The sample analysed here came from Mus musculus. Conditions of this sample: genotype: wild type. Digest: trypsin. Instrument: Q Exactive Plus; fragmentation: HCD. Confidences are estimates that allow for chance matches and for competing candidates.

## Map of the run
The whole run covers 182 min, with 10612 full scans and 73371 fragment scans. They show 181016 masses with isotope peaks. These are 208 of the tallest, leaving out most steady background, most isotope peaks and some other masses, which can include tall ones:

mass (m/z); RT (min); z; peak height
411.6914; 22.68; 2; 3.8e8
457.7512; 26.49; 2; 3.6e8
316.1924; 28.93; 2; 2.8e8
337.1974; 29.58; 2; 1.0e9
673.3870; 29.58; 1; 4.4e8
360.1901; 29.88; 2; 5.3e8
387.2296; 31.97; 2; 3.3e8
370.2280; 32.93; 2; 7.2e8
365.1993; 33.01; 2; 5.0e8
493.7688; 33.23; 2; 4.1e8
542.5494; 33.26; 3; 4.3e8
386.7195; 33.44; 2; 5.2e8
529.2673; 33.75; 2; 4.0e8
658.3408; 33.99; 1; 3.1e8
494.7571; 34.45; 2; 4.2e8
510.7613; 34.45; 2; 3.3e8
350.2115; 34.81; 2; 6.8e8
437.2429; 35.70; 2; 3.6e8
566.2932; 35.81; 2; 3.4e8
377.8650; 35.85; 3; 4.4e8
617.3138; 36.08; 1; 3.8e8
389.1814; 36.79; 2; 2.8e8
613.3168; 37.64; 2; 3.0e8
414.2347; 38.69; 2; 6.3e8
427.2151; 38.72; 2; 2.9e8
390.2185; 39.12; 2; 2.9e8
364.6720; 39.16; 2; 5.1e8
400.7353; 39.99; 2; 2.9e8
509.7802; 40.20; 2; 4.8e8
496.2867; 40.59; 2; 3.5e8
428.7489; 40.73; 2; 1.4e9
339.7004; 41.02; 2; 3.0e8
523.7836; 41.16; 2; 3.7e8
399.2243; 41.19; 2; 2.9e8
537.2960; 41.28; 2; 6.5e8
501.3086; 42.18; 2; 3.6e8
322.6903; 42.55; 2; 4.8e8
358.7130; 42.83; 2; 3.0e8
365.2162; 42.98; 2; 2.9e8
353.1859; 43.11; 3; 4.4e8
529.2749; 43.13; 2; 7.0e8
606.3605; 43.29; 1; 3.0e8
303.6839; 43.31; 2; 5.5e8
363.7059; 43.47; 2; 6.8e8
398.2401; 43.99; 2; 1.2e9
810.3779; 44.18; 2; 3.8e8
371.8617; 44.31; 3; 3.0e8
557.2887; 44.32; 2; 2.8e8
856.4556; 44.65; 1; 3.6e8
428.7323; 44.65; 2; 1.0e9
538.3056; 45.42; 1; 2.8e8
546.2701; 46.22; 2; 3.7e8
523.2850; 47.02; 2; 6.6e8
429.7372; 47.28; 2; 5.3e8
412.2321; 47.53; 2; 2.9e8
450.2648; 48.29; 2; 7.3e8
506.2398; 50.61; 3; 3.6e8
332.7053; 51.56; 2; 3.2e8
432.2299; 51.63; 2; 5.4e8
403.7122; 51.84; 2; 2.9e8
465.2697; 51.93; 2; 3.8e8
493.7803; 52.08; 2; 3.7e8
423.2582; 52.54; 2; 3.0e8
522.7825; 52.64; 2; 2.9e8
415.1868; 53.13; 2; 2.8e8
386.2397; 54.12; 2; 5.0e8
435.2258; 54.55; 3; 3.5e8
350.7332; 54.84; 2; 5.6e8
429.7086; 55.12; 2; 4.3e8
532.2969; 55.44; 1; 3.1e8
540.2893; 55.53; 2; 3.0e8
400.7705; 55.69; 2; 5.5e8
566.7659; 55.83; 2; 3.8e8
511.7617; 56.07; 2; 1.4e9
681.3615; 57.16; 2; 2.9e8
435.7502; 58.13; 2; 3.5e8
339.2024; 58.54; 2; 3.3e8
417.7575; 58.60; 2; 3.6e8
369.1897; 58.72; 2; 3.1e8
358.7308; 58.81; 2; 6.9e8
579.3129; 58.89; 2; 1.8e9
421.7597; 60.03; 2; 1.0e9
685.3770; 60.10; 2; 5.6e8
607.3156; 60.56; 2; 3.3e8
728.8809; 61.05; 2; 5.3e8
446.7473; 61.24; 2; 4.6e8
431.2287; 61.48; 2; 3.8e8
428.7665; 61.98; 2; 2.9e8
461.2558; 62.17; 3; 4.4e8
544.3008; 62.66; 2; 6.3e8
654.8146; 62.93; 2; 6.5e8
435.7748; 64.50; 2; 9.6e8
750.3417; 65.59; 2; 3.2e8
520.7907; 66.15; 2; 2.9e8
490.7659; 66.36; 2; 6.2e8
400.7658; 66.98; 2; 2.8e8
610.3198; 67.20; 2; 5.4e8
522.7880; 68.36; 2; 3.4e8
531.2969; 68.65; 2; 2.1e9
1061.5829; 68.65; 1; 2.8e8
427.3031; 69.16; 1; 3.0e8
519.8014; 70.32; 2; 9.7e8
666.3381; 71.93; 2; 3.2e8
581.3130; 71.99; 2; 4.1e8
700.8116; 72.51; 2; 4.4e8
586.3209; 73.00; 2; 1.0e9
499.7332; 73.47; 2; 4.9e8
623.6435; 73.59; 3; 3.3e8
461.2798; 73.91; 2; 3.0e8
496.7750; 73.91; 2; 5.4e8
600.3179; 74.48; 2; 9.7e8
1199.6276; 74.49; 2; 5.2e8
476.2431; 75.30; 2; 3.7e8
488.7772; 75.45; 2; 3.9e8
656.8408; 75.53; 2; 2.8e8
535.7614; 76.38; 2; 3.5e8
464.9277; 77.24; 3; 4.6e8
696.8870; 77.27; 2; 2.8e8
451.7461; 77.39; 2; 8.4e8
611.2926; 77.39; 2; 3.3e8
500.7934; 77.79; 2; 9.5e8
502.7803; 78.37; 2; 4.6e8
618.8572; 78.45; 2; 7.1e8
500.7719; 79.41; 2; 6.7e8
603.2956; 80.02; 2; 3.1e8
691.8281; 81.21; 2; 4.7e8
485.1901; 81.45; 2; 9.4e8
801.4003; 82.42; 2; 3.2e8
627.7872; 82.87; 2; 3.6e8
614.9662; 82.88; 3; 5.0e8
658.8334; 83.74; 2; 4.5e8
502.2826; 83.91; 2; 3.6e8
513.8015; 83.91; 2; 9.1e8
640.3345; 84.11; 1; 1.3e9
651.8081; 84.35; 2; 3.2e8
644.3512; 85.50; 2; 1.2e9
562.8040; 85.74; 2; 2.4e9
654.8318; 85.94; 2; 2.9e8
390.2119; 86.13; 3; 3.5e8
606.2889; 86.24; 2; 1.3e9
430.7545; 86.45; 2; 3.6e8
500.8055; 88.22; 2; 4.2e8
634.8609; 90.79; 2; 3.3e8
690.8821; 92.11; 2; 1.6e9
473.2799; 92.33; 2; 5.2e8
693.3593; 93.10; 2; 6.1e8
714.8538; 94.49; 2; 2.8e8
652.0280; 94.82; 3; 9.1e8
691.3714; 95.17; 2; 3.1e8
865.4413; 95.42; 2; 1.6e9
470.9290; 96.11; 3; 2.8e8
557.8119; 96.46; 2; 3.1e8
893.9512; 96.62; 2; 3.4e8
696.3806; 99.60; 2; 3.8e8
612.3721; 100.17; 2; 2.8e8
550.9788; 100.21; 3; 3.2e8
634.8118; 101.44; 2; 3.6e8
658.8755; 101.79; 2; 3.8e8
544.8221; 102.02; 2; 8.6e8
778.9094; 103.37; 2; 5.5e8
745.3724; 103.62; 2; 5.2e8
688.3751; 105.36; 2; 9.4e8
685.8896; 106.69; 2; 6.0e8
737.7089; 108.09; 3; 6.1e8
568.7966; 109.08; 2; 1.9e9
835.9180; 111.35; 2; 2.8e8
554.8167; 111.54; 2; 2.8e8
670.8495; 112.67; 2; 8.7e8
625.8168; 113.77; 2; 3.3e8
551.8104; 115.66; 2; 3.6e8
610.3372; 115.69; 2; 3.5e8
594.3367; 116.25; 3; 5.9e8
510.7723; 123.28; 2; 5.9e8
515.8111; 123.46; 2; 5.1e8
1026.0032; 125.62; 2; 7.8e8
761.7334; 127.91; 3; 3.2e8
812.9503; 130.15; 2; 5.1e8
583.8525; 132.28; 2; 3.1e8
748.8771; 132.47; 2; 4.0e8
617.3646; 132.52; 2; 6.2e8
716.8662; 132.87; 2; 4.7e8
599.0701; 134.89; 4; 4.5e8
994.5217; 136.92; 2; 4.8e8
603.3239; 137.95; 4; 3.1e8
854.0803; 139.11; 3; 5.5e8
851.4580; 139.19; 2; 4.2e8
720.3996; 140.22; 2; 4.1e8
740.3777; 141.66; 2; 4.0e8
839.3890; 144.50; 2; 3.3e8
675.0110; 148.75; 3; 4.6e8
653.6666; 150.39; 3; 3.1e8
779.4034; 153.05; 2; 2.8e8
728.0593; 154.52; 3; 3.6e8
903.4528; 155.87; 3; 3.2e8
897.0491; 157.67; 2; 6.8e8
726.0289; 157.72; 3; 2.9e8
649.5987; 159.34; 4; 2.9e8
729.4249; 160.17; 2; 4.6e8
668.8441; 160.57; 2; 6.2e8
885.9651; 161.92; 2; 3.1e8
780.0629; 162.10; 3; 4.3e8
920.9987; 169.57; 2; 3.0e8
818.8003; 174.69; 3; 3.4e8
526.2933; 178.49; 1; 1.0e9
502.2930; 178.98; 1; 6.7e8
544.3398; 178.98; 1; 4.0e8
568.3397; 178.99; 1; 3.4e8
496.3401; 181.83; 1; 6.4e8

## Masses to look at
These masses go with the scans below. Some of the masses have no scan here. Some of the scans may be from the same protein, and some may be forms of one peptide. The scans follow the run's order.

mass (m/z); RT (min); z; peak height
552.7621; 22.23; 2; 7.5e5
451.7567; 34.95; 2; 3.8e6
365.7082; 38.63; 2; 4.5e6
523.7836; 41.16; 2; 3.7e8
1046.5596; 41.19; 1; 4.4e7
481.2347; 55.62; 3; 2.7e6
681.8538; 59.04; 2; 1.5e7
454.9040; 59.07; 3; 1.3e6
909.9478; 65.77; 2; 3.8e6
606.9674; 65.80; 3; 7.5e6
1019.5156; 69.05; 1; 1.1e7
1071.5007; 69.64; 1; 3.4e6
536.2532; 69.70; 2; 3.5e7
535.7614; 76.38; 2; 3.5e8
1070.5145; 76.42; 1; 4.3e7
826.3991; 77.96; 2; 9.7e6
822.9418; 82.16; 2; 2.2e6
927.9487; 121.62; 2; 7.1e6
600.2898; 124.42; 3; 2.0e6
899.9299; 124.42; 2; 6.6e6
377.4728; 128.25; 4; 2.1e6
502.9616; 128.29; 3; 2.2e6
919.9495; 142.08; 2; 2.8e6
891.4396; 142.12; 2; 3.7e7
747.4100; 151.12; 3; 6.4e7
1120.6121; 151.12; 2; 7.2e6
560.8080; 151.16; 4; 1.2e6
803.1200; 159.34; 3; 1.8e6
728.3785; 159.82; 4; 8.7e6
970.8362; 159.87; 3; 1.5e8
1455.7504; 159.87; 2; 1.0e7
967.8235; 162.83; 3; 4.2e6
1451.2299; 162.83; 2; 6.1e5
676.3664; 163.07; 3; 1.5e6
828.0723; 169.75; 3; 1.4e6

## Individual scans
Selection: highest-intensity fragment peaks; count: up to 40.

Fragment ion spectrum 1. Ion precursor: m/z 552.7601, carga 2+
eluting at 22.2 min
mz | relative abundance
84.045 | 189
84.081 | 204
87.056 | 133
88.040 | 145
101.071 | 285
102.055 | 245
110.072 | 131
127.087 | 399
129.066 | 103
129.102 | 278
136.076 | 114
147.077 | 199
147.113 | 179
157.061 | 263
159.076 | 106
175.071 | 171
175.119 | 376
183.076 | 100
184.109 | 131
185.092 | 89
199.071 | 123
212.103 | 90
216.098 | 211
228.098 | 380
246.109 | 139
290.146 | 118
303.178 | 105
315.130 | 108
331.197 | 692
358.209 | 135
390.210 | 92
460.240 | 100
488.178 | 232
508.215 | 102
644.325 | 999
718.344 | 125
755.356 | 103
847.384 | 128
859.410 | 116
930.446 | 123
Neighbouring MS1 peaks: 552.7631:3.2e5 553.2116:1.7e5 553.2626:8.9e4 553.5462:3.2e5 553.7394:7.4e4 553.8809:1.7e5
Annotated peaks:
m/z 644.325: y6
m/z 331.197: y3
m/z 228.098: b3-H2O
m/z 101.071: immonium Q
m/z 129.102: y1-H2O
m/z 157.061: b2-H2O
m/z 102.055: immonium E
m/z 216.098: int(SQ)
m/z 84.081: immonium K-NH3
m/z 147.077: a2
m/z 84.045: immonium E-H2O
m/z 147.113: y1
m/z 175.071: b2
m/z 246.109: b3
m/z 930.446: y9
m/z 859.410: y8
m/z 315.130: b4-H2O
m/z 159.076: int(SA)
m/z 755.356: y7-NH3
m/z 460.240: y4
m/z 185.092: int(PS)
Match: SSASQPSEPSK
Confidence: firm
Source protein: Phospholipase DDHD1 (Ddhd1, Q80YA3)

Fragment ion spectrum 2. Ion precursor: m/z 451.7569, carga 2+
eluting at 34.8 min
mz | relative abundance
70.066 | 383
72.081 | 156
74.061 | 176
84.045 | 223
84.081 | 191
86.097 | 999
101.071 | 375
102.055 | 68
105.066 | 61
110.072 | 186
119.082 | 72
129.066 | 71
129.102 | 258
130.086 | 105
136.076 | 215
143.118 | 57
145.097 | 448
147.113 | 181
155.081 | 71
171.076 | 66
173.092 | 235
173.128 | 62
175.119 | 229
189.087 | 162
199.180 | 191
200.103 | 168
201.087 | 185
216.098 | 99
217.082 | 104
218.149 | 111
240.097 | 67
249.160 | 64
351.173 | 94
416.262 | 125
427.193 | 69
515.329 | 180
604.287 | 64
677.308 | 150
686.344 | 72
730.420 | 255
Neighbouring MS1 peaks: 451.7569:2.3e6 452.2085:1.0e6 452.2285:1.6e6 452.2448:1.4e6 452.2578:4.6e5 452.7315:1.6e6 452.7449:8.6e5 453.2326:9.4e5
Annotated peaks:
m/z 86.097: immonium L/I
m/z 145.097: a2
m/z 101.071: immonium Q
m/z 730.420: y6
m/z 173.092: b2
m/z 175.119: y1
m/z 84.045: immonium Q-NH3
m/z 515.329: y4
m/z 74.061: a1
m/z 72.081: immonium V
m/z 416.262: y3
m/z 216.098: int(SQ)
m/z 155.081: b2-H2O
Match: TASQVLQR
Confidence: good
Source protein: Solute carrier family 25 member 3 (Slc25a3, Q8VEM8)

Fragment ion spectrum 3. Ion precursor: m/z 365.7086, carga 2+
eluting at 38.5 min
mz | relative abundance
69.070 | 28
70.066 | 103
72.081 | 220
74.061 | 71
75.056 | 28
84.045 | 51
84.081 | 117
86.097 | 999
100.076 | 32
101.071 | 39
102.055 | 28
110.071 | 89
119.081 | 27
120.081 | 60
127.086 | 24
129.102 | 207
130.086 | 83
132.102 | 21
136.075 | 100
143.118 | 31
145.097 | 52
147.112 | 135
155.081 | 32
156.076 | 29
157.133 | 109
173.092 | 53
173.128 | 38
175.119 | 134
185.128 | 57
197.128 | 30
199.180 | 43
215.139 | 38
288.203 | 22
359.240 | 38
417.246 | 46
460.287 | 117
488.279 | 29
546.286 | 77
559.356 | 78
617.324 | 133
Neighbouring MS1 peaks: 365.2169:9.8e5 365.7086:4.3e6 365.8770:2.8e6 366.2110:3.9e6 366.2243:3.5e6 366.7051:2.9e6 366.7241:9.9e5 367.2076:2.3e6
Annotated peaks:
m/z 86.097: immonium L/I
m/z 129.102: y1-H2O
m/z 147.112: y1
m/z 617.324: y6
m/z 84.081: immonium K-NH3
m/z 157.133: a2
m/z 130.086: y1-NH3
m/z 546.286: y5
m/z 185.128: b2
m/z 84.045: immonium E-H2O
m/z 417.246: y4
m/z 101.071: immonium Q
m/z 102.055: immonium E
Match: IAEAQAK
Confidence: fair

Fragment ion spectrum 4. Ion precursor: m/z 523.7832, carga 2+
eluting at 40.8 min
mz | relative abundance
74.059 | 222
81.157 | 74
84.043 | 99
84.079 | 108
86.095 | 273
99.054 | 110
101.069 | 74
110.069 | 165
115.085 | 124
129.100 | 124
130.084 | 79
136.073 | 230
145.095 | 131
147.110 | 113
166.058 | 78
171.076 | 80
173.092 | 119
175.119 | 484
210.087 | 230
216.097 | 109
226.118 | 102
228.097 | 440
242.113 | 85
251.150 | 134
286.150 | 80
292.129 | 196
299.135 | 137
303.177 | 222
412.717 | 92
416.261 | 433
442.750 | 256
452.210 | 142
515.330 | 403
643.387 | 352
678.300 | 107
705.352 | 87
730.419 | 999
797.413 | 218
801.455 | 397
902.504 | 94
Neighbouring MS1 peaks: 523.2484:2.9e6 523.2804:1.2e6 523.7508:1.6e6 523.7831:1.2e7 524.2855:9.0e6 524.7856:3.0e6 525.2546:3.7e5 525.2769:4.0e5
Relative to scan 2, this peptide measures about 144.05 Da heavier. Shared peaks include scan 2's y1, y3, y4 and y6.
Annotated peaks:
m/z 730.419: y6
m/z 175.119: y1
m/z 228.097: b3-H2O
m/z 416.261: y3
m/z 515.330: y4
m/z 801.455: y7
m/z 643.387: y5
m/z 86.095: immonium L/I
m/z 442.750: y8-H2O^2
m/z 74.059: immonium T
m/z 303.177: y2
m/z 299.135: b4-H2O
m/z 173.092: int(TA)
m/z 216.097: int(SQ)
m/z 84.043: immonium Q-NH3
m/z 902.504: y8
m/z 286.150: y2-NH3
m/z 101.069: immonium Q
Match: GSTASQVLQR
Confidence: firm
Source protein: Solute carrier family 25 member 3 (Slc25a3, Q8VEM8)

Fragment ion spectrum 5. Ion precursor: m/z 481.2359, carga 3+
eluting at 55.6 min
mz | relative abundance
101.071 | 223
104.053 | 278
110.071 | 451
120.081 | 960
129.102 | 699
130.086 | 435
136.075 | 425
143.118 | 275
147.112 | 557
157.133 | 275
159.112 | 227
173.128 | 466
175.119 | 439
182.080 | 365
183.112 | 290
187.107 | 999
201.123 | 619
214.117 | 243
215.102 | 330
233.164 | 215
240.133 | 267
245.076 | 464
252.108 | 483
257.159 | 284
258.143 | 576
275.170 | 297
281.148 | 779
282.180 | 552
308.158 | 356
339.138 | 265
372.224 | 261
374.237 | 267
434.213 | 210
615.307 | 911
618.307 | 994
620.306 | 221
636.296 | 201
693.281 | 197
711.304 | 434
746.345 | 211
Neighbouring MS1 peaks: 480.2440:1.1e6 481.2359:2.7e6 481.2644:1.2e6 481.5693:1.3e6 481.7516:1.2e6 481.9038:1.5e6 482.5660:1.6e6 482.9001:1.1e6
Annotated peaks:
m/z 618.307: y5
m/z 129.102: y1-H2O
m/z 258.143: y2-NH3
m/z 147.112: y1
m/z 252.108: b2
m/z 110.071: immonium H
m/z 130.086: y1-NH3
m/z 711.304: b7
m/z 275.170: y2
m/z 257.159: y2-H2O
m/z 374.237: y3
m/z 339.138: b3
m/z 101.071: immonium Q
m/z 434.213: b4-H2O
Match: (cam)-GHSLSDGLDEVQK
Confidence: tentative
Also possible: GH(cam)SLSDGLDEVQK (speculative)
Positional isomers that this scan does not fully resolve.
Source protein: Metaxin-2 (Mtx2, O88441), if the peptide is right

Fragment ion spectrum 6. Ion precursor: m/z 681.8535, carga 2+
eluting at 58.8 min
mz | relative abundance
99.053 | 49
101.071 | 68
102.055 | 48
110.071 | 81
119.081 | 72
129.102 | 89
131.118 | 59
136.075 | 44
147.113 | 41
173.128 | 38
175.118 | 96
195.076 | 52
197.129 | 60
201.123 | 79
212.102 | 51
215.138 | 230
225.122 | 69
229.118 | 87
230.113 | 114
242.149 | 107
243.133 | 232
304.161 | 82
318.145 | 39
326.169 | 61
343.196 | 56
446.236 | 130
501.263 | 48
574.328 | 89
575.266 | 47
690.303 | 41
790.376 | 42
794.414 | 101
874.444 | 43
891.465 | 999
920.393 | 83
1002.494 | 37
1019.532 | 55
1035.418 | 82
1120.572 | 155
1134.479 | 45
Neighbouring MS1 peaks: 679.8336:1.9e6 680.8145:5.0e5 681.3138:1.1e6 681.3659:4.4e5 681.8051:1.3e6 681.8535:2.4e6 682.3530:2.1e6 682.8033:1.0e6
Annotated peaks:
m/z 891.465: y8
m/z 243.133: b2
m/z 215.138: a2
m/z 1120.572: y10
m/z 446.236: y8^2
m/z 230.113: int(TQ)
m/z 794.414: y7
m/z 175.118: y1
m/z 574.328: y5
m/z 225.122: b2-H2O
m/z 101.071: immonium Q
m/z 326.169: b3-H2O
m/z 1019.532: y9
m/z 212.102: int(TQ-H2O)
m/z 501.263: y9-H2O^2
m/z 136.075: immonium Y
m/z 874.444: y8-NH3
m/z 318.145: int(PGY)
m/z 1002.494: y9-NH3
Match: IQ(deam)TQPGYANTLR
Confidence: good
Also possible: IQTQPGYANTLR as its M+1 isotope (speculative)
Either deamidation, or the instrument picked a heavier isotope.
Source protein: Solute carrier family 25 member 3 (Slc25a3, Q8VEM8)

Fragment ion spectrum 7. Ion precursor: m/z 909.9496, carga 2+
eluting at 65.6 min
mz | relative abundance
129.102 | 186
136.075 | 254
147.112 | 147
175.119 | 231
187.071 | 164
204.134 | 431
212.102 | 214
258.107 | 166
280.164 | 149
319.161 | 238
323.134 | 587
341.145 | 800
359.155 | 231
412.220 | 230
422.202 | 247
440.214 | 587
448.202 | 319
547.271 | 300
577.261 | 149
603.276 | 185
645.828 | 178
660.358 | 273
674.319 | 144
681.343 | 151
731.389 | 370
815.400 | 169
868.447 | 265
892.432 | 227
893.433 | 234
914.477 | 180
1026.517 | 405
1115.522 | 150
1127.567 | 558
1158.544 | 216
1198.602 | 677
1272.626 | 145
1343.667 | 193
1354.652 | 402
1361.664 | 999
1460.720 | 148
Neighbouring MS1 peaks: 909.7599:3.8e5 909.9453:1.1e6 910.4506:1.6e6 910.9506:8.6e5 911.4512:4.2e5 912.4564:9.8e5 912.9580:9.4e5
Annotated peaks:
m/z 1361.664: y13
m/z 341.145: b4-H2O
m/z 1198.602: y12
m/z 440.214: b5-H2O
m/z 1127.567: y11
m/z 204.134: y2
m/z 1026.517: y10
m/z 731.389: y7
m/z 448.202: y4
m/z 547.271: y5
m/z 660.358: y6
m/z 868.447: y8
m/z 136.075: immonium Y
m/z 319.161: y3
m/z 359.155: b4
m/z 1343.667: y13-H2O
m/z 129.102: y1-H2O
m/z 603.276: b6-H2O
m/z 258.107: b3
m/z 187.071: b2
m/z 681.343: y13^2
m/z 1460.720: y14
m/z 147.112: y1
m/z 1272.626: b13
m/z 674.319: b7-H2O
Match: EGATVYATGTHALVEDGK
Confidence: firm
Source protein: Pyrroline-5-carboxylate reductase 2 (Pycr2, Q922Q4)

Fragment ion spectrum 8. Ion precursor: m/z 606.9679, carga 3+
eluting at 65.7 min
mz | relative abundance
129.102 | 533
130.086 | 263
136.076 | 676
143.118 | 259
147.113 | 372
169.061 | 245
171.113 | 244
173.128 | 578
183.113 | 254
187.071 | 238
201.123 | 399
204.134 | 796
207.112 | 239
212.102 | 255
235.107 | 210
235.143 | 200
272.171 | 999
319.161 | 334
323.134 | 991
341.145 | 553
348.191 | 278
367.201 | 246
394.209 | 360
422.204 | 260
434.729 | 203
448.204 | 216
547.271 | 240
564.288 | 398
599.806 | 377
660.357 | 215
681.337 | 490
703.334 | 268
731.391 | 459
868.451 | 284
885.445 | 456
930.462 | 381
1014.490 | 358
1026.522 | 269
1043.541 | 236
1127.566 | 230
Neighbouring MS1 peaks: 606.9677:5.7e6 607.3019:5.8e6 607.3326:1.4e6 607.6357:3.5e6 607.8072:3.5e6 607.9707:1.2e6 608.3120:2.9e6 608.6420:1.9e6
The same neutral mass as scan 7, in a different charge state and at about the same time. Recurring here: that scan's y4, y5, y6, y7, y8, y10, y11 and y13^2.
Annotated peaks:
m/z 204.134: y2
m/z 136.076: immonium Y
m/z 173.128: int(TV-CO)
m/z 341.145: b4-H2O
m/z 129.102: y1-H2O
m/z 681.337: y13^2
m/z 731.391: y7
m/z 201.123: int(TV)
m/z 564.288: y11^2
m/z 599.806: y12^2
m/z 147.113: y1
m/z 319.161: y3
m/z 868.451: y8
m/z 1026.522: y10
m/z 130.086: y1-NH3
m/z 183.113: int(TV-H2O)
m/z 169.061: b2-H2O
m/z 547.271: y5
m/z 207.112: int(YA-CO)
m/z 187.071: b2
m/z 1127.566: y11
m/z 448.204: y4
m/z 660.357: y6
m/z 235.107: int(YA)
m/z 434.729: y8^2
Match: EGATVYATGTHALVEDGK
Confidence: firm
Source protein: Pyrroline-5-carboxylate reductase 2 (Pycr2, Q922Q4)

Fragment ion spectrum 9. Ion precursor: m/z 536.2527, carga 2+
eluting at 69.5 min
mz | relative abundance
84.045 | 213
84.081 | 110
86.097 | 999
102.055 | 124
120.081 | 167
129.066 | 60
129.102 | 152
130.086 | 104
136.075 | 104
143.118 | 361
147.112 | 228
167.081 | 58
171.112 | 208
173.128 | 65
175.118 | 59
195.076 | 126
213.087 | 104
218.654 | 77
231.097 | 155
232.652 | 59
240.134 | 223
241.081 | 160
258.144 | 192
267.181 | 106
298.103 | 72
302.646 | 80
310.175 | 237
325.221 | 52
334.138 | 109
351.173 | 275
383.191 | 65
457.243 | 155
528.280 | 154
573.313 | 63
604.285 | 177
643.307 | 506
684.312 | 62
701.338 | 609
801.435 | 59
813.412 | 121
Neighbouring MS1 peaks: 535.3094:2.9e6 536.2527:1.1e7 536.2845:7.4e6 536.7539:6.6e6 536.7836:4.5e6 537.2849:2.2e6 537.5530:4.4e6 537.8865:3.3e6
Annotated peaks:
m/z 86.097: immonium L/I
m/z 643.307: y5
m/z 143.118: int(GL-CO)
m/z 310.175: y2
m/z 147.112: y1
m/z 84.045: immonium E-H2O
m/z 171.112: int(GL)
m/z 120.081: immonium F
m/z 241.081: b2-H2O
m/z 231.097: a2
m/z 457.243: y3
m/z 528.280: y4
m/z 129.102: y1-H2O
m/z 102.055: a1
m/z 813.412: y7
m/z 84.081: immonium K-NH3
m/z 334.138: int(N(deam)AF)
m/z 130.086: y1-NH3
m/z 136.075: immonium Y
m/z 298.103: b3-H2O
Match: EEGLN(deam)AFYK
Confidence: firm
Source protein: Solute carrier family 25 member 3 (Slc25a3, Q8VEM8)

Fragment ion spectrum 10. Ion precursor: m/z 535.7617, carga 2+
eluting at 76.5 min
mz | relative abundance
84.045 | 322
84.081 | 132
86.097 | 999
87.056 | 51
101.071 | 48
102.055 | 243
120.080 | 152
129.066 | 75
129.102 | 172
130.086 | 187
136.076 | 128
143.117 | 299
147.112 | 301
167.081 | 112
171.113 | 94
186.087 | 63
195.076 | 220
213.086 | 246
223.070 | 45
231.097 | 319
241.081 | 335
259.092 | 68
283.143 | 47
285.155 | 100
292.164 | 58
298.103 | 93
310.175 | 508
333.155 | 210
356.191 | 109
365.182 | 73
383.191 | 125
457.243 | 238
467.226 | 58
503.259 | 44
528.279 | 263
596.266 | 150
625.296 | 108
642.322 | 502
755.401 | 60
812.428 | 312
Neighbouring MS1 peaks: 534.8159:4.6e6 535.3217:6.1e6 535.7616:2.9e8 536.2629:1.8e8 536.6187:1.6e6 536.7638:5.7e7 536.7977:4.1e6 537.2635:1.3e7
Relative to scan 9, this peptide measures about 0.98 Da lighter. Recurring here: that scan's y1, y2, y3 and y4. Moved by the same mass: scan 9's y5 to 642.322, y7 to 812.428.
Annotated peaks:
m/z 86.097: immonium L/I
m/z 310.175: y2
m/z 642.322: y5
m/z 241.081: b2-H2O
m/z 84.045: immonium E-H2O
m/z 231.097: a2
m/z 812.428: y7
m/z 147.112: y1
m/z 143.117: int(GL-CO)
m/z 528.279: y4
m/z 102.055: a1
m/z 457.243: y3
m/z 333.155: int(NAF)
m/z 130.086: y1-NH3
m/z 129.102: y1-H2O
m/z 120.080: immonium F
m/z 596.266: b6-H2O
m/z 84.081: immonium K-NH3
m/z 136.076: immonium Y
m/z 356.191: int(GLNA)
m/z 625.296: y5-NH3
m/z 285.155: int(GLN)
m/z 171.113: int(GL)
m/z 298.103: b3-H2O
m/z 259.092: b2
m/z 186.087: int(NA)
m/z 755.401: y6
m/z 292.164: y2-H2O
m/z 87.056: immonium N
Match: EEGLNAFYK
Confidence: firm
Source protein: Solute carrier family 25 member 3 (Slc25a3, Q8VEM8)

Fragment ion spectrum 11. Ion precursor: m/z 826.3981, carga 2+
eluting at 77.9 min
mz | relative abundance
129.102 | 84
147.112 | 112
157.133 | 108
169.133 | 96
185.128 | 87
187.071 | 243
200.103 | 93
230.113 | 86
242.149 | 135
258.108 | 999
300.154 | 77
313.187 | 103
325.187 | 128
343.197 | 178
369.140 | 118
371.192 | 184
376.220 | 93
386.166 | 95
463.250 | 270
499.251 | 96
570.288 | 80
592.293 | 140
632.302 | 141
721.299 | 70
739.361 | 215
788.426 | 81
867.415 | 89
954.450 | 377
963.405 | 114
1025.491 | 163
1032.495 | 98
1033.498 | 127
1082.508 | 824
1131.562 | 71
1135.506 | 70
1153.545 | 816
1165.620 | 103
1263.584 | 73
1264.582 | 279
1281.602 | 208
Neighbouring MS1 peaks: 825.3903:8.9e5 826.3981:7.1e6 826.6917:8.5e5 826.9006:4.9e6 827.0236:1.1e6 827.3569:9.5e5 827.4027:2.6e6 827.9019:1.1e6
Annotated peaks:
m/z 258.108: b3
m/z 1082.508: y11
m/z 1153.545: y12
m/z 954.450: y9
m/z 1264.582: y13-NH3
m/z 463.250: y5
m/z 187.071: b2
m/z 739.361: y7
m/z 1281.602: y13
m/z 371.192: b4
m/z 343.197: a4
m/z 1025.491: y10
m/z 632.302: y13-H2O^2
m/z 592.293: y6
m/z 242.149: int(LQ)
m/z 147.112: y1
m/z 157.133: int(AL-CO)
m/z 313.187: int(ALQ)
m/z 499.251: b5
m/z 376.220: y4
m/z 200.103: int(QA)
m/z 867.415: y8
m/z 185.128: int(AL)
m/z 230.113: a3
m/z 129.102: y1-H2O
m/z 570.288: b6
m/z 300.154: int(DAL)
m/z 1263.584: y13-H2O
Match: ADALQAGASQFESSAAK
Confidence: firm
Source protein: Vesicle-associated membrane protein 1 (Vamp1, Q62442)

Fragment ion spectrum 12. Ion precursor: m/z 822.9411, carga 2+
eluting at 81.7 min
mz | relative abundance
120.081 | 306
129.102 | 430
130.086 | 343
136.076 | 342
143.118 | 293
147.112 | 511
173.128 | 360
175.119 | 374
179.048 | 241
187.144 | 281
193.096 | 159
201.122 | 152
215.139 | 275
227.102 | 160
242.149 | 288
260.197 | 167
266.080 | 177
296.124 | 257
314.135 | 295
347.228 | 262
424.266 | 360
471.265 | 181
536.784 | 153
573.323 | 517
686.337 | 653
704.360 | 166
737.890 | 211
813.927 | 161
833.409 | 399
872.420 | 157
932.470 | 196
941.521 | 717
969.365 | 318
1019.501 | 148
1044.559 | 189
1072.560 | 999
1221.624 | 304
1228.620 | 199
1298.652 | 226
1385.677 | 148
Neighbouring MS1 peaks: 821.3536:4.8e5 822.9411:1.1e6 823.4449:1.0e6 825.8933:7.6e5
Annotated peaks:
m/z 1072.560: b9
m/z 941.521: b8
m/z 573.323: y5
m/z 147.112: y1
m/z 129.102: y1-H2O
m/z 833.409: y7
m/z 424.266: b3
m/z 173.128: int(SL-CO)
m/z 130.086: y1-NH3
m/z 1221.624: y11
m/z 314.135: int(PES)
m/z 143.118: a1
m/z 347.228: y3
m/z 296.124: int(PES-H2O)
m/z 1298.652: b11
m/z 737.890: y13^2
m/z 1044.559: a9
m/z 471.265: b8^2
m/z 260.197: y2
m/z 704.360: y6
m/z 813.927: parent-H2O^2
m/z 227.102: int(PE)
m/z 536.784: b9^2
m/z 201.122: int(SL)
m/z 1385.677: b12
Match: (cam)-LPRPPPPEMPESLK
Confidence: good
Source protein: Solute carrier family 25 member 3 (Slc25a3, Q8VEM8)

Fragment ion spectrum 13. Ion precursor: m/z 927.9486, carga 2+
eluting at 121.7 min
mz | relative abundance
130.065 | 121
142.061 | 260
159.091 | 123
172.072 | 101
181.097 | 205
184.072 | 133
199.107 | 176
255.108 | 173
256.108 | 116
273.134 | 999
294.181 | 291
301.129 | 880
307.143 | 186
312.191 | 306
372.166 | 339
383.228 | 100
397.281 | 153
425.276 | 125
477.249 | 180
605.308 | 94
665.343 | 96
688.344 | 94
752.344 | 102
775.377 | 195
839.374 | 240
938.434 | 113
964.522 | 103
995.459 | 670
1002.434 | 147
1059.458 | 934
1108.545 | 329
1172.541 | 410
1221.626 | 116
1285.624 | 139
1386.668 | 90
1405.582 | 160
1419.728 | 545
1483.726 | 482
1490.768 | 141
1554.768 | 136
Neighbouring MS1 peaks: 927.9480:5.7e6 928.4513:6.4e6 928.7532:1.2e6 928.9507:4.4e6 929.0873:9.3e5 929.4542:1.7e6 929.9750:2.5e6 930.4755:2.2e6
Annotated peaks:
m/z 273.134: a2
m/z 1059.458: y9
m/z 301.129: b2
m/z 995.459: y9-CH4SO
m/z 1419.728: y13-CH4SO
m/z 1483.726: y13
m/z 1172.541: y10
m/z 372.166: b3
m/z 1108.545: y10-CH4SO
m/z 312.191: int(PTL)
m/z 294.181: int(PTL-H2O)
m/z 839.374: y7
m/z 181.097: int(PT-H2O)
m/z 775.377: y7-CH4SO
m/z 307.143: y2
m/z 477.249: y4
m/z 199.107: int(PT)
m/z 1002.434: y8
m/z 1490.768: y14-CH4SO
m/z 1285.624: y11
m/z 1554.768: y14
m/z 425.276: int(PTLI)
m/z 159.091: immonium W
m/z 1221.626: y11-CH4SO
m/z 938.434: y8-CH4SO
m/z 752.344: y6
m/z 383.228: int(APTL)
m/z 665.343: b6-H2O
m/z 605.308: y5
m/z 688.344: y6-CH4SO
m/z 1386.668: y12
Match: (cam)-GWAPTLIGYSM(ox)QGLC(cam)K
Confidence: fair
Source protein: Solute carrier family 25 member 3 (Slc25a3, Q8VEM8), if the peptide is right

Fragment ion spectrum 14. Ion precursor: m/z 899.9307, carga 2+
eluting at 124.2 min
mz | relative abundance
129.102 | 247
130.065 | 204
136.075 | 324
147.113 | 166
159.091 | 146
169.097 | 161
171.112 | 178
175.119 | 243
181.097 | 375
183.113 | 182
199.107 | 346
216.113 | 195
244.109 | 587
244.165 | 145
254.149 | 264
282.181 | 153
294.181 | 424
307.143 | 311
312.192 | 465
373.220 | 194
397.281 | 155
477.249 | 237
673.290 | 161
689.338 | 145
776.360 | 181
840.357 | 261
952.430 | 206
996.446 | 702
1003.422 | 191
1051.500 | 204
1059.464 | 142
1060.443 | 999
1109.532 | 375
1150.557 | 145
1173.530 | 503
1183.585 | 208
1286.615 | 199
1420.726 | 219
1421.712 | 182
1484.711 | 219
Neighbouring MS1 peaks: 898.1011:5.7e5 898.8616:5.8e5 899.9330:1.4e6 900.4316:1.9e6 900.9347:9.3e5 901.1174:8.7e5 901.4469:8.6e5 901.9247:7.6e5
Annotated peaks:
m/z 1060.443: y9
m/z 996.446: y9-CH4SO
m/z 244.109: b2
m/z 1173.530: y10
m/z 312.192: int(PTL)
m/z 294.181: int(PTL-H2O)
m/z 1109.532: y10-CH4SO
m/z 136.075: immonium Y
m/z 307.143: y2
m/z 840.357: y7
m/z 129.102: y1-H2O
m/z 477.249: y4
m/z 1484.711: y13
m/z 1286.615: y11
m/z 216.113: a2
m/z 1003.422: y8
m/z 776.360: y7-CH4SO
m/z 147.113: y1
m/z 159.091: immonium W
Match: GWAPTLIGYSM(ox)Q(deam)GLC(cam)K
Confidence: firm
Source protein: Solute carrier family 25 member 3 (Slc25a3, Q8VEM8)

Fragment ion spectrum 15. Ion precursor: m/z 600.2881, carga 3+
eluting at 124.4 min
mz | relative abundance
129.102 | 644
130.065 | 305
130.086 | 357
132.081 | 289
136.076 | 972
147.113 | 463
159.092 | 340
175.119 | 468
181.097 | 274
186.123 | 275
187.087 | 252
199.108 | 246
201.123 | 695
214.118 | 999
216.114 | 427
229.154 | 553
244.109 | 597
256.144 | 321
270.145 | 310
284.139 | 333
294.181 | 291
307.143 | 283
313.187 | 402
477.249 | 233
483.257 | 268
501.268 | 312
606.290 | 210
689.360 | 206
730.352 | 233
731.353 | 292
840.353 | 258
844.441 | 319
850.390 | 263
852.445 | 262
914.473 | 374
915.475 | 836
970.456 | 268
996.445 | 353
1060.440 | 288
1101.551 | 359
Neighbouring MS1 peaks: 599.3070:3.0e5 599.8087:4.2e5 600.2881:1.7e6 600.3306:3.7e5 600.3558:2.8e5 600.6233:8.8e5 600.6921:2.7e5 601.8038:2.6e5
Same neutral mass as scan 14, in a different charge state and at about the same time. The peaks in common include scan 14's b2, y1, y2, y4, y7 and y9.
Annotated peaks:
m/z 136.076: immonium Y
m/z 129.102: y1-H2O
m/z 244.109: b2
m/z 147.113: y1
m/z 216.114: a2
m/z 130.086: y1-NH3
m/z 996.445: y9-CH4SO
m/z 159.092: immonium W
m/z 270.145: int(APT)
m/z 1060.440: y9
m/z 307.143: y2
m/z 840.353: y7
m/z 477.249: y4
m/z 606.290: y5
Match: GWAPTLIGYSM(ox)Q(deam)GLC(cam)K
Confidence: good
Source protein: Solute carrier family 25 member 3 (Slc25a3, Q8VEM8)

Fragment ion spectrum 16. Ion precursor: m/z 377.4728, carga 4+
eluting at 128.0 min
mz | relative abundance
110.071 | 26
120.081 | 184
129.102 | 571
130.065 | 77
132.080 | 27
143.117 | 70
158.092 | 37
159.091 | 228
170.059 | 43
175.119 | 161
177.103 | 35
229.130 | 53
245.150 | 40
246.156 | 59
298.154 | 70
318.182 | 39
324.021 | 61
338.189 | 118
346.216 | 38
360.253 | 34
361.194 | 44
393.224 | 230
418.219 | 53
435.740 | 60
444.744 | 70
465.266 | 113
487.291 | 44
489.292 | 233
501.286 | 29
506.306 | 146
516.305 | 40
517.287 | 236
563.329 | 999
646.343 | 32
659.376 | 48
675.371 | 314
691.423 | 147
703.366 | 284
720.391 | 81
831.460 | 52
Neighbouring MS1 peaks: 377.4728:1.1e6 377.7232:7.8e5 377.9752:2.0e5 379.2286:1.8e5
Annotated peaks:
m/z 563.329: y5
m/z 393.224: y3
m/z 159.091: immonium W
m/z 120.081: immonium F
m/z 175.119: y1
m/z 691.423: y6
m/z 506.306: y4
m/z 465.266: y12^3
m/z 143.117: a2
m/z 246.156: y2
m/z 418.219: int(GFRG)
m/z 229.130: y2-NH3
m/z 318.182: b3
m/z 346.216: y6^2
m/z 158.092: y1-NH3
m/z 501.286: b9^2
Match: LGFRGVWKGLFAR
Confidence: firm
Source protein: Solute carrier family 25 member 3 (Slc25a3, Q8VEM8)

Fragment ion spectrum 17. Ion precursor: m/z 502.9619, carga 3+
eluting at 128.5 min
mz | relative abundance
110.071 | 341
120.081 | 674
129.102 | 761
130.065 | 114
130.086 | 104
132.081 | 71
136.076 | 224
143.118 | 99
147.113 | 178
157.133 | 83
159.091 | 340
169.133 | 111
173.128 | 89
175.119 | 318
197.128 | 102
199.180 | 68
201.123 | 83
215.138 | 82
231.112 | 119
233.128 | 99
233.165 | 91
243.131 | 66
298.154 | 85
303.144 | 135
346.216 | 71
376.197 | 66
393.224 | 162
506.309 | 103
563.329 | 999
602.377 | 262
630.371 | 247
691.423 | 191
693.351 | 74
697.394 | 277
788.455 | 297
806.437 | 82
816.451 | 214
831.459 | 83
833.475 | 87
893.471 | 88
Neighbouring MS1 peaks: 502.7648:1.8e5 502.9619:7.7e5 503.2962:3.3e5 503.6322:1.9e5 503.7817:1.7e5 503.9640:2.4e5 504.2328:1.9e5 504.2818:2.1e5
The same neutral mass as scan 16, at another charge. The peaks in common include scan 16's y1, y3, y4, y5, y6 and y6^2.
Annotated peaks:
m/z 563.329: y5
m/z 120.081: immonium F
m/z 159.091: immonium W
m/z 175.119: y1
m/z 788.455: a7
m/z 697.394: y12^2
m/z 602.377: a6
m/z 630.371: b6
m/z 816.451: b7
m/z 691.423: y6
m/z 393.224: y3
m/z 506.309: y4
m/z 143.118: a2
m/z 346.216: y6^2
m/z 376.197: y3-NH3
Match: LGFRGVWKGLFAR
Confidence: firm
Source protein: Solute carrier family 25 member 3 (Slc25a3, Q8VEM8)

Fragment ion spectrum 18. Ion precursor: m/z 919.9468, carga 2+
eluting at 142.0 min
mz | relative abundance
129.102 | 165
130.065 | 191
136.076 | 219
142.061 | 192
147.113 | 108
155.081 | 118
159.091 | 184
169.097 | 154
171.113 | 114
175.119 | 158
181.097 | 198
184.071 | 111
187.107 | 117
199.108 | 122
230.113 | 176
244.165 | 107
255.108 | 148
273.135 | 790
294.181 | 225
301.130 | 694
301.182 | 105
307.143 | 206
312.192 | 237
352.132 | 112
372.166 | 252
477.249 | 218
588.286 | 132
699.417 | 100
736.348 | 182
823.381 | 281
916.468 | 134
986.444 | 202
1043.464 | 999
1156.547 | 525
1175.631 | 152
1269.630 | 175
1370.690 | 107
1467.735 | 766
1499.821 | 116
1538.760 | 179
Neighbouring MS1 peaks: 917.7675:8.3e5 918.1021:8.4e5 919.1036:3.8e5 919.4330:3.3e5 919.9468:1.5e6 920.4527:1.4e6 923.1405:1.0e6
Compared with scan 14, the neutral mass is about 40.03 Da heavier. Recurring here: that scan's y1, y2 and y4. Moved by the same mass: scan 14's y8 to 1043.464 (y9 here).
Annotated peaks:
m/z 1043.464: y9
m/z 273.135: a2
m/z 1467.735: y13
m/z 301.130: b2
m/z 1156.547: y10
m/z 823.381: y7
m/z 372.166: b3
m/z 312.192: int(PTL)
m/z 294.181: int(PTL-H2O)
m/z 136.076: immonium Y
m/z 477.249: y4
m/z 307.143: y2
m/z 986.444: y8
m/z 181.097: int(PT-H2O)
m/z 159.091: immonium W
m/z 736.348: y6
m/z 1538.760: y14
m/z 1269.630: y11
m/z 129.102: y1-H2O
m/z 169.097: int(AP)
m/z 588.286: y5-NH3
m/z 199.108: int(PT)
m/z 171.113: int(IG)
m/z 147.113: y1
m/z 1370.690: y12
Match: (cam)-GWAPTLIGYSMQGLC(cam)K
Confidence: fair
Source protein: Solute carrier family 25 member 3 (Slc25a3, Q8VEM8), if the peptide is right

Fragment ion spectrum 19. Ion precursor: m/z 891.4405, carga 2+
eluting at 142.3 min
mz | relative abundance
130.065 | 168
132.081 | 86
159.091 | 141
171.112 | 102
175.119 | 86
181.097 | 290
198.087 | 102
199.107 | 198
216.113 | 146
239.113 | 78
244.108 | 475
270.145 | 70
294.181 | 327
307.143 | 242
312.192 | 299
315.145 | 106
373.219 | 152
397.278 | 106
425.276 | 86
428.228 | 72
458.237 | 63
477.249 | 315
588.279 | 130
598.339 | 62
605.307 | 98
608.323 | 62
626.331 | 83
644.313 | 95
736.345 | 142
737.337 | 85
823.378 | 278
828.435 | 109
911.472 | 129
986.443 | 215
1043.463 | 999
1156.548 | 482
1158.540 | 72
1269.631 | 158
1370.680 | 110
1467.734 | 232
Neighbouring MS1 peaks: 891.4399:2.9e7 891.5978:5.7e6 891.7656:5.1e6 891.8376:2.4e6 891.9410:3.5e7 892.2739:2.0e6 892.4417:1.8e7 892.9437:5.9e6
Against scan 15, the neutral mass is about 16.98 Da lighter. The peaks in common include that scan's b2, y2 and y4. Shifted by that mass: that scan's y7 to 823.378, y9 to 1043.463.
Annotated peaks:
m/z 1043.463: y9
m/z 1156.548: y10
m/z 244.108: b2
m/z 294.181: int(PTL-H2O)
m/z 477.249: y4
m/z 312.192: int(PTL)
m/z 181.097: int(PT-H2O)
m/z 823.378: y7
m/z 307.143: y2
m/z 1467.734: y13
m/z 986.443: y8
m/z 199.107: int(PT)
m/z 1269.631: y11
m/z 216.113: a2
m/z 736.345: y6
m/z 159.091: immonium W
m/z 588.279: y5-NH3
m/z 1370.680: y12
m/z 315.145: b3
m/z 171.112: int(IG)
m/z 605.307: y5
m/z 425.276: int(PTLI)
m/z 626.331: b6
m/z 270.145: int(APT)
m/z 598.339: a6
m/z 608.323: b6-H2O
Match: GWAPTLIGYSMQGLC(cam)K
Confidence: firm
Source protein: Solute carrier family 25 member 3 (Slc25a3, Q8VEM8)

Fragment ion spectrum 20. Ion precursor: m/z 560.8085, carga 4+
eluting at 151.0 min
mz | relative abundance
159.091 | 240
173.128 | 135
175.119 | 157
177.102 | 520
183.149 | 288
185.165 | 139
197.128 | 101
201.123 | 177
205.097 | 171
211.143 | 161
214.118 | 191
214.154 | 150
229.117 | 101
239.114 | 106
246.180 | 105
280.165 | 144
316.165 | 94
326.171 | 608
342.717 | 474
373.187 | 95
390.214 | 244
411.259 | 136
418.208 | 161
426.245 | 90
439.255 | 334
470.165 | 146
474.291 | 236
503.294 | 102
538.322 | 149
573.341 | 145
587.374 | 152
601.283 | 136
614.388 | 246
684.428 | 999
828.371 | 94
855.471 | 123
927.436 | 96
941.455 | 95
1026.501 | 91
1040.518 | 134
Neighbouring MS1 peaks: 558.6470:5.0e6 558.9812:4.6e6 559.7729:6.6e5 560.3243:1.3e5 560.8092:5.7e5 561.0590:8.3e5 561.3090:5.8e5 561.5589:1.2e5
Annotated peaks:
m/z 684.428: y6
m/z 326.171: int(PLD)
m/z 177.102: a2
m/z 342.717: y6^2
m/z 439.255: int(PLDL)
m/z 390.214: a5
m/z 474.291: y4
m/z 214.118: int(GGV)
m/z 205.097: b2
m/z 418.208: b5
m/z 587.374: y5
m/z 538.322: int(PLDLV)
m/z 855.471: y16^2
m/z 246.180: y2
Match: GFGGVLSC(cam)GLTHTAVVPLDLVK
Confidence: good
Source protein: Solute carrier family 25 member 3 (Slc25a3, Q8VEM8)

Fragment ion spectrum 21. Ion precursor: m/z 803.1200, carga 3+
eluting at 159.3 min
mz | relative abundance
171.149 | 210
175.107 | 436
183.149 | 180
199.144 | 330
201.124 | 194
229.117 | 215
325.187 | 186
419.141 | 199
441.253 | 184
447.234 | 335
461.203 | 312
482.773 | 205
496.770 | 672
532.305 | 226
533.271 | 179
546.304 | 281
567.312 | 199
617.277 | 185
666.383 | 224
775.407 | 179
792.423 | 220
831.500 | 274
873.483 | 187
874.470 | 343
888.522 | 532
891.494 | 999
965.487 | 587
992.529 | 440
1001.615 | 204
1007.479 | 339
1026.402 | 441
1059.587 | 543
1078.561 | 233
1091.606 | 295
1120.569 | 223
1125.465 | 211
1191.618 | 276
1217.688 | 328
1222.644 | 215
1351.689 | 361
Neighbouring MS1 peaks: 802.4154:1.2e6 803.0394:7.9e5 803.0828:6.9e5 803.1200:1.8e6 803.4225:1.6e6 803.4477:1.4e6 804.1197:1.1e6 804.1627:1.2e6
Annotated peaks:
m/z 496.770: b9^2
m/z 888.522: y8
m/z 992.529: b9
m/z 1217.688: y11
m/z 1091.606: b10
m/z 546.304: b10^2
m/z 831.500: y7
m/z 1001.615: y9
Match: VPFIHVGNQVVSELGPIVQ(deam)FVK
Confidence: fair
Source protein: Metaxin-2 (Mtx2, O88441), if the peptide is right

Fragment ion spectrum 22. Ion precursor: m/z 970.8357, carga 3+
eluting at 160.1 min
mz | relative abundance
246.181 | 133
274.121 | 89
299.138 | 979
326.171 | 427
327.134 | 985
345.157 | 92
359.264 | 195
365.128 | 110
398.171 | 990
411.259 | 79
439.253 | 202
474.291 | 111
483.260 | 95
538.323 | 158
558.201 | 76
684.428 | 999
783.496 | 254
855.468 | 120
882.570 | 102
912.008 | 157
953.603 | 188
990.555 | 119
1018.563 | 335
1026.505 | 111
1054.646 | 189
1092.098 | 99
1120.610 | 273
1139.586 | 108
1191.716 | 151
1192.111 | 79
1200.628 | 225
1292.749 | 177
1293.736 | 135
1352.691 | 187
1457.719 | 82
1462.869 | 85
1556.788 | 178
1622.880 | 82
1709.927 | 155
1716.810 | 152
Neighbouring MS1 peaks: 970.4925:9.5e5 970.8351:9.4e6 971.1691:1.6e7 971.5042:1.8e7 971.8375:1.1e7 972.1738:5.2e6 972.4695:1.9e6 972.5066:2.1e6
Relative to scan 20, the neutral mass is about 670.28 Da heavier. Recurring here: that scan's y2, y4, y6 and y16^2.
Annotated peaks:
m/z 684.428: y6
m/z 398.171: b3
m/z 327.134: b2
m/z 299.138: a2
m/z 326.171: int(PLD)
m/z 1018.563: y20^2
m/z 1120.610: y22^2
m/z 783.496: y7
m/z 1200.628: y23^2
m/z 439.253: int(PLDL)
m/z 359.264: y3
m/z 1054.646: y10
m/z 953.603: y9
m/z 1292.749: y12
m/z 538.323: int(PLDLV)
m/z 912.008: y17^2
m/z 1709.927: y16
m/z 1191.716: y11
m/z 246.181: y2
m/z 855.468: y16^2
m/z 474.291: y4
m/z 365.128: int(C(cam)GF)
m/z 882.570: y8
m/z 1092.098: y21^2
m/z 345.157: int(ALC(cam))
m/z 274.121: int(LC(cam))
m/z 1462.869: y14
m/z 1622.880: y15
m/z 1192.111: y23-NH3^2
Match: YYALC(cam)GFGGVLSC(cam)GLTHTAVVPLDLVK
Confidence: firm
Source protein: Solute carrier family 25 member 3 (Slc25a3, Q8VEM8)

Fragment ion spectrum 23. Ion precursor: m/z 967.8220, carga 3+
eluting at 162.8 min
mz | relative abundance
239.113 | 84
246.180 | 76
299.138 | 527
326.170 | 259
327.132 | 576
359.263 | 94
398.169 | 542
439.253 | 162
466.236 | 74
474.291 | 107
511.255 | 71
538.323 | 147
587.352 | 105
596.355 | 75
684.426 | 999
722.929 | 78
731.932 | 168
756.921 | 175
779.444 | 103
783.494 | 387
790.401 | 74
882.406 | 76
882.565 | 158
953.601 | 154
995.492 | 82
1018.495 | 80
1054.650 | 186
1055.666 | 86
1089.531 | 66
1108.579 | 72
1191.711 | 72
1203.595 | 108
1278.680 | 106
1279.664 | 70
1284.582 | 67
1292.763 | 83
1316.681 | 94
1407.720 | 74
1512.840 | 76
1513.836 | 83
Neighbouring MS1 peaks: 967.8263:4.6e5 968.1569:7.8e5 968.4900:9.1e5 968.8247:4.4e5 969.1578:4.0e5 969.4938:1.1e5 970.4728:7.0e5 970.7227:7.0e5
Against scan 22, the neutral mass is about 9.04 Da lighter. Recurring here: scan 22's y4, y6, y7, y8, y9, y10, y11 and y12.
Annotated peaks:
m/z 684.426: y6
m/z 327.132: b2
m/z 398.169: b3
m/z 299.138: a2
m/z 783.494: y7
m/z 326.170: int(PLD)
m/z 1054.650: y10
m/z 731.932: y14^2
m/z 439.253: int(PLDL)
m/z 882.565: y8
m/z 953.601: y9
m/z 538.323: int(PLDLV)
m/z 474.291: y4
m/z 587.352: y11-H2O^2
m/z 359.263: y3
m/z 239.113: int(TH)
m/z 1292.763: y12
m/z 722.929: y14-H2O^2
m/z 246.180: y2
m/z 596.355: y11^2
m/z 1191.711: y11
m/z 511.255: b4
Match: YYALC(cam)GFGGVLSC(triox)GLTHTAVVPLDLVK
Confidence: fair
Source protein: Solute carrier family 25 member 3 (Slc25a3, Q8VEM8), if the peptide is right

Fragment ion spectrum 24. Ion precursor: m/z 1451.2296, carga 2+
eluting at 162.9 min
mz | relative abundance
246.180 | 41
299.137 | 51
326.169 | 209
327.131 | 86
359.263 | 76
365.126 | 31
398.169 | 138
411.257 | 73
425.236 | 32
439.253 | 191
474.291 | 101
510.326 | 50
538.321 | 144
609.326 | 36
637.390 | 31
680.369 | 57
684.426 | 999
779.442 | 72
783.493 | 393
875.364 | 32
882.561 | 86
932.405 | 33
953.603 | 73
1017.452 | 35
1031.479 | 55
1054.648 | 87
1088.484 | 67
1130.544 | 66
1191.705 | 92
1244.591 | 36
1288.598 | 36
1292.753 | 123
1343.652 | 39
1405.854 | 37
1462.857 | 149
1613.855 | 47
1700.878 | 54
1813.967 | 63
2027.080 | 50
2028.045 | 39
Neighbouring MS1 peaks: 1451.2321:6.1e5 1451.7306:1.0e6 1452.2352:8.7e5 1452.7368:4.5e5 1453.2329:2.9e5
Against scan 22, this peptide measures about 9.04 Da lighter. Shared peaks include scan 22's y6, y7, y8, y9, y10, y11, y12 and y14. Moved by the same mass: that scan's y15 to 1613.855, y16 to 1700.878.
Annotated peaks:
m/z 684.426: y6
m/z 783.493: y7
m/z 326.169: int(PLD)
m/z 439.253: int(PLDL)
m/z 1462.857: y14
m/z 538.321: int(PLDLV)
m/z 398.169: b3
m/z 1292.753: y12
m/z 474.291: y4
m/z 1191.705: y11
m/z 1054.648: y10
m/z 882.561: y8
m/z 327.131: b2
m/z 359.263: y3
m/z 953.603: y9
m/z 1088.484: b10
m/z 1813.967: y17
m/z 1700.878: y16
m/z 299.137: a2
m/z 2027.080: y20
m/z 1613.855: y15
m/z 246.180: y2
m/z 1288.598: b12
m/z 425.236: int(VPLD)
m/z 875.364: b7
m/z 365.126: int(C(cam)GF)
Match: YYALC(cam)GFGGVLSC(triox)GLTHTAVVPLDLVK
Confidence: good
Source protein: Solute carrier family 25 member 3 (Slc25a3, Q8VEM8)

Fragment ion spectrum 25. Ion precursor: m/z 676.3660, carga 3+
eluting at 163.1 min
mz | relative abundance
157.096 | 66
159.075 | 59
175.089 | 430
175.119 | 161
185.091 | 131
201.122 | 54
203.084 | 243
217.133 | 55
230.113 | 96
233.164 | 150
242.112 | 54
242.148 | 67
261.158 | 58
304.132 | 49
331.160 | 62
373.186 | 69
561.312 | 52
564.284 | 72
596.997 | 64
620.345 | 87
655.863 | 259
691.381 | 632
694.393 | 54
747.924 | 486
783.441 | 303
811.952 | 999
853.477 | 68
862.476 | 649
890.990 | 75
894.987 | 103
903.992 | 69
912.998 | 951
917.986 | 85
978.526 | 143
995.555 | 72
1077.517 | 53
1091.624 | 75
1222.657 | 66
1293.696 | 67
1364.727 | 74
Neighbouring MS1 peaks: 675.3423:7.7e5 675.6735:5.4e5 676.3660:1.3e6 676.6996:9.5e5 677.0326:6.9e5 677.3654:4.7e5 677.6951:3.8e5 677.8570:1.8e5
Annotated peaks:
m/z 811.952: y15^2
m/z 912.998: y17^2
m/z 862.476: y16^2
m/z 691.381: y12^2
m/z 747.924: y13^2
m/z 175.089: a2
m/z 783.441: y14^2
m/z 655.863: y11^2
m/z 203.084: b2
m/z 175.119: y1
m/z 978.526: y18^2
m/z 230.113: int(TGA)
m/z 620.345: y10^2
m/z 1091.624: y9-NH3
m/z 1364.727: y12-NH3
m/z 564.284: y4-NH3
m/z 995.555: y8
m/z 903.992: y17-H2O^2
m/z 853.477: y16-H2O^2
m/z 1293.696: y11-NH3
m/z 242.148: int(GAI)
m/z 1222.657: y10-NH3
m/z 331.160: int(TTGA)
m/z 159.075: int(TG)
m/z 694.393: y5
m/z 201.122: int(LS)
m/z 304.132: b3
Match: AMTTGAIAAMLSTILYSRR
Confidence: firm
Source protein: Proteasome subunit beta type-1 (Psmb1, O09061)

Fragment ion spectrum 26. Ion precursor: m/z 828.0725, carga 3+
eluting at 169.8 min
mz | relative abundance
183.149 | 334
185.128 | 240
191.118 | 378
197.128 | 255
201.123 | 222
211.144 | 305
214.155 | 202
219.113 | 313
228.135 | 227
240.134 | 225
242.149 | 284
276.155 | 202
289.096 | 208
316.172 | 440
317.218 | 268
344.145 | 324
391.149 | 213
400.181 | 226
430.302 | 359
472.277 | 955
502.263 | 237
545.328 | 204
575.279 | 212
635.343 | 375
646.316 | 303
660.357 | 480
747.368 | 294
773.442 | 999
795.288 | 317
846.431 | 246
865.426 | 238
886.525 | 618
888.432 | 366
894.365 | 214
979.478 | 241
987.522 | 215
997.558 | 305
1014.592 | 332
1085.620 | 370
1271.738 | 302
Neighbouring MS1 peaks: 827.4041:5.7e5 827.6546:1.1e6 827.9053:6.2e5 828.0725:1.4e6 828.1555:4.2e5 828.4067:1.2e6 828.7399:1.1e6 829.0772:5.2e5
Annotated peaks:
m/z 773.442: y7
m/z 886.525: y8
m/z 660.357: y6
m/z 1085.620: y10
m/z 430.302: y4
m/z 1014.592: y9
m/z 344.145: b3
m/z 997.558: y9-NH3
m/z 317.218: y3
m/z 894.365: b7
m/z 391.149: int(TSSD)
m/z 545.328: y5
Match: DDLC(cam)QYVTSSDLAQILDDLGIK
Confidence: firm
Source protein: Histamine N-methyltransferase (Hnmt, Q91VF2)
Probable co-eluting peptide: AFAGDIANQLATDAVQIFGGYGFNTEYPVEK [z=4] - b2 219.113, y2 276.155, y4 472.277, b6 575.279, y5 635.343, b7 646.316, y7 865.426, y8 979.478

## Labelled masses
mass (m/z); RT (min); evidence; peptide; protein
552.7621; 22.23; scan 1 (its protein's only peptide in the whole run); SSASQPSEPSK; Ddhd1 (rests on one peptide)
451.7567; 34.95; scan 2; TASQVLQR; Slc25a3
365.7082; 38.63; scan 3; IAEAQAK (uncertain); -
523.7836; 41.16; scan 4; GSTASQVLQR; Slc25a3
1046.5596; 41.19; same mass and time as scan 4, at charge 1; GSTASQVLQR; Slc25a3
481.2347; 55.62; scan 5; (cam)-GHSLSDGLDEVQK (only a guess); Mtx2, if the peptide is right
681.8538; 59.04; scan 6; IQ(deam)TQPGYANTLR; Slc25a3
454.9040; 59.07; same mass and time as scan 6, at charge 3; IQ(deam)TQPGYANTLR; Slc25a3
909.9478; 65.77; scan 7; EGATVYATGTHALVEDGK; Pycr2
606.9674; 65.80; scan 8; EGATVYATGTHALVEDGK; Pycr2
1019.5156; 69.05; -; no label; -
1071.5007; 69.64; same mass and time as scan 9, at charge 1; EEGLN(deam)AFYK; Slc25a3
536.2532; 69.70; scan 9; EEGLN(deam)AFYK; Slc25a3
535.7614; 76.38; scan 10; EEGLNAFYK; Slc25a3
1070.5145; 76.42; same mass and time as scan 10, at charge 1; EEGLNAFYK; Slc25a3
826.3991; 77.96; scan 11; ADALQAGASQFESSAAK; Vamp1
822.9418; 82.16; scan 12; (cam)-LPRPPPPEMPESLK; Slc25a3
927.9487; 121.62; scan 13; (cam)-GWAPTLIGYSM(ox)QGLC(cam)K (uncertain); Slc25a3, if the peptide is right
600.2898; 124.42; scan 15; GWAPTLIGYSM(ox)Q(deam)GLC(cam)K; Slc25a3
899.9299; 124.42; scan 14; GWAPTLIGYSM(ox)Q(deam)GLC(cam)K; Slc25a3
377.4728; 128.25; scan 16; LGFRGVWKGLFAR; Slc25a3
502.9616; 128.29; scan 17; LGFRGVWKGLFAR; Slc25a3
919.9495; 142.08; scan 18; (cam)-GWAPTLIGYSMQGLC(cam)K (uncertain); Slc25a3, if the peptide is right
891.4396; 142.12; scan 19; GWAPTLIGYSMQGLC(cam)K; Slc25a3
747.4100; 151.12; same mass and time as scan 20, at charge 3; GFGGVLSC(cam)GLTHTAVVPLDLVK; Slc25a3
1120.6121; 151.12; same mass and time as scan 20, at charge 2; GFGGVLSC(cam)GLTHTAVVPLDLVK; Slc25a3
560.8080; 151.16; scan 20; GFGGVLSC(cam)GLTHTAVVPLDLVK; Slc25a3
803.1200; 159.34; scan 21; VPFIHVGNQVVSELGPIVQ(deam)FVK (uncertain); Mtx2, if the peptide is right
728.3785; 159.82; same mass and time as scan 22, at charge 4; YYALC(cam)GFGGVLSC(cam)GLTHTAVVPLDLVK; Slc25a3
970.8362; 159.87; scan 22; YYALC(cam)GFGGVLSC(cam)GLTHTAVVPLDLVK; Slc25a3
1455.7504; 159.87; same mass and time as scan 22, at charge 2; YYALC(cam)GFGGVLSC(cam)GLTHTAVVPLDLVK; Slc25a3
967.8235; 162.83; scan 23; YYALC(cam)GFGGVLSC(triox)GLTHTAVVPLDLVK (uncertain); Slc25a3, if the peptide is right
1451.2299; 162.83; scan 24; YYALC(cam)GFGGVLSC(triox)GLTHTAVVPLDLVK; Slc25a3
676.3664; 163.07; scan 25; AMTTGAIAAMLSTILYSRR; Psmb1
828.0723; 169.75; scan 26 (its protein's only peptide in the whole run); DDLC(cam)QYVTSSDLAQILDDLGIK; Hnmt (rests on one peptide)

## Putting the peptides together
- Scans 2, 4, 6, 9, 10, 12, 14, 15, 16, 17, 19, 20, 22 and 24: 9 peptides of Solute carrier family 25 member 3 (Slc25a3, Q8VEM8). These scans cover residues 59-85, 117-132, 185-196, 205-213, 291-313 and 337-350 of its 357 residues. Scans 13, 18 and 23 may belong here too.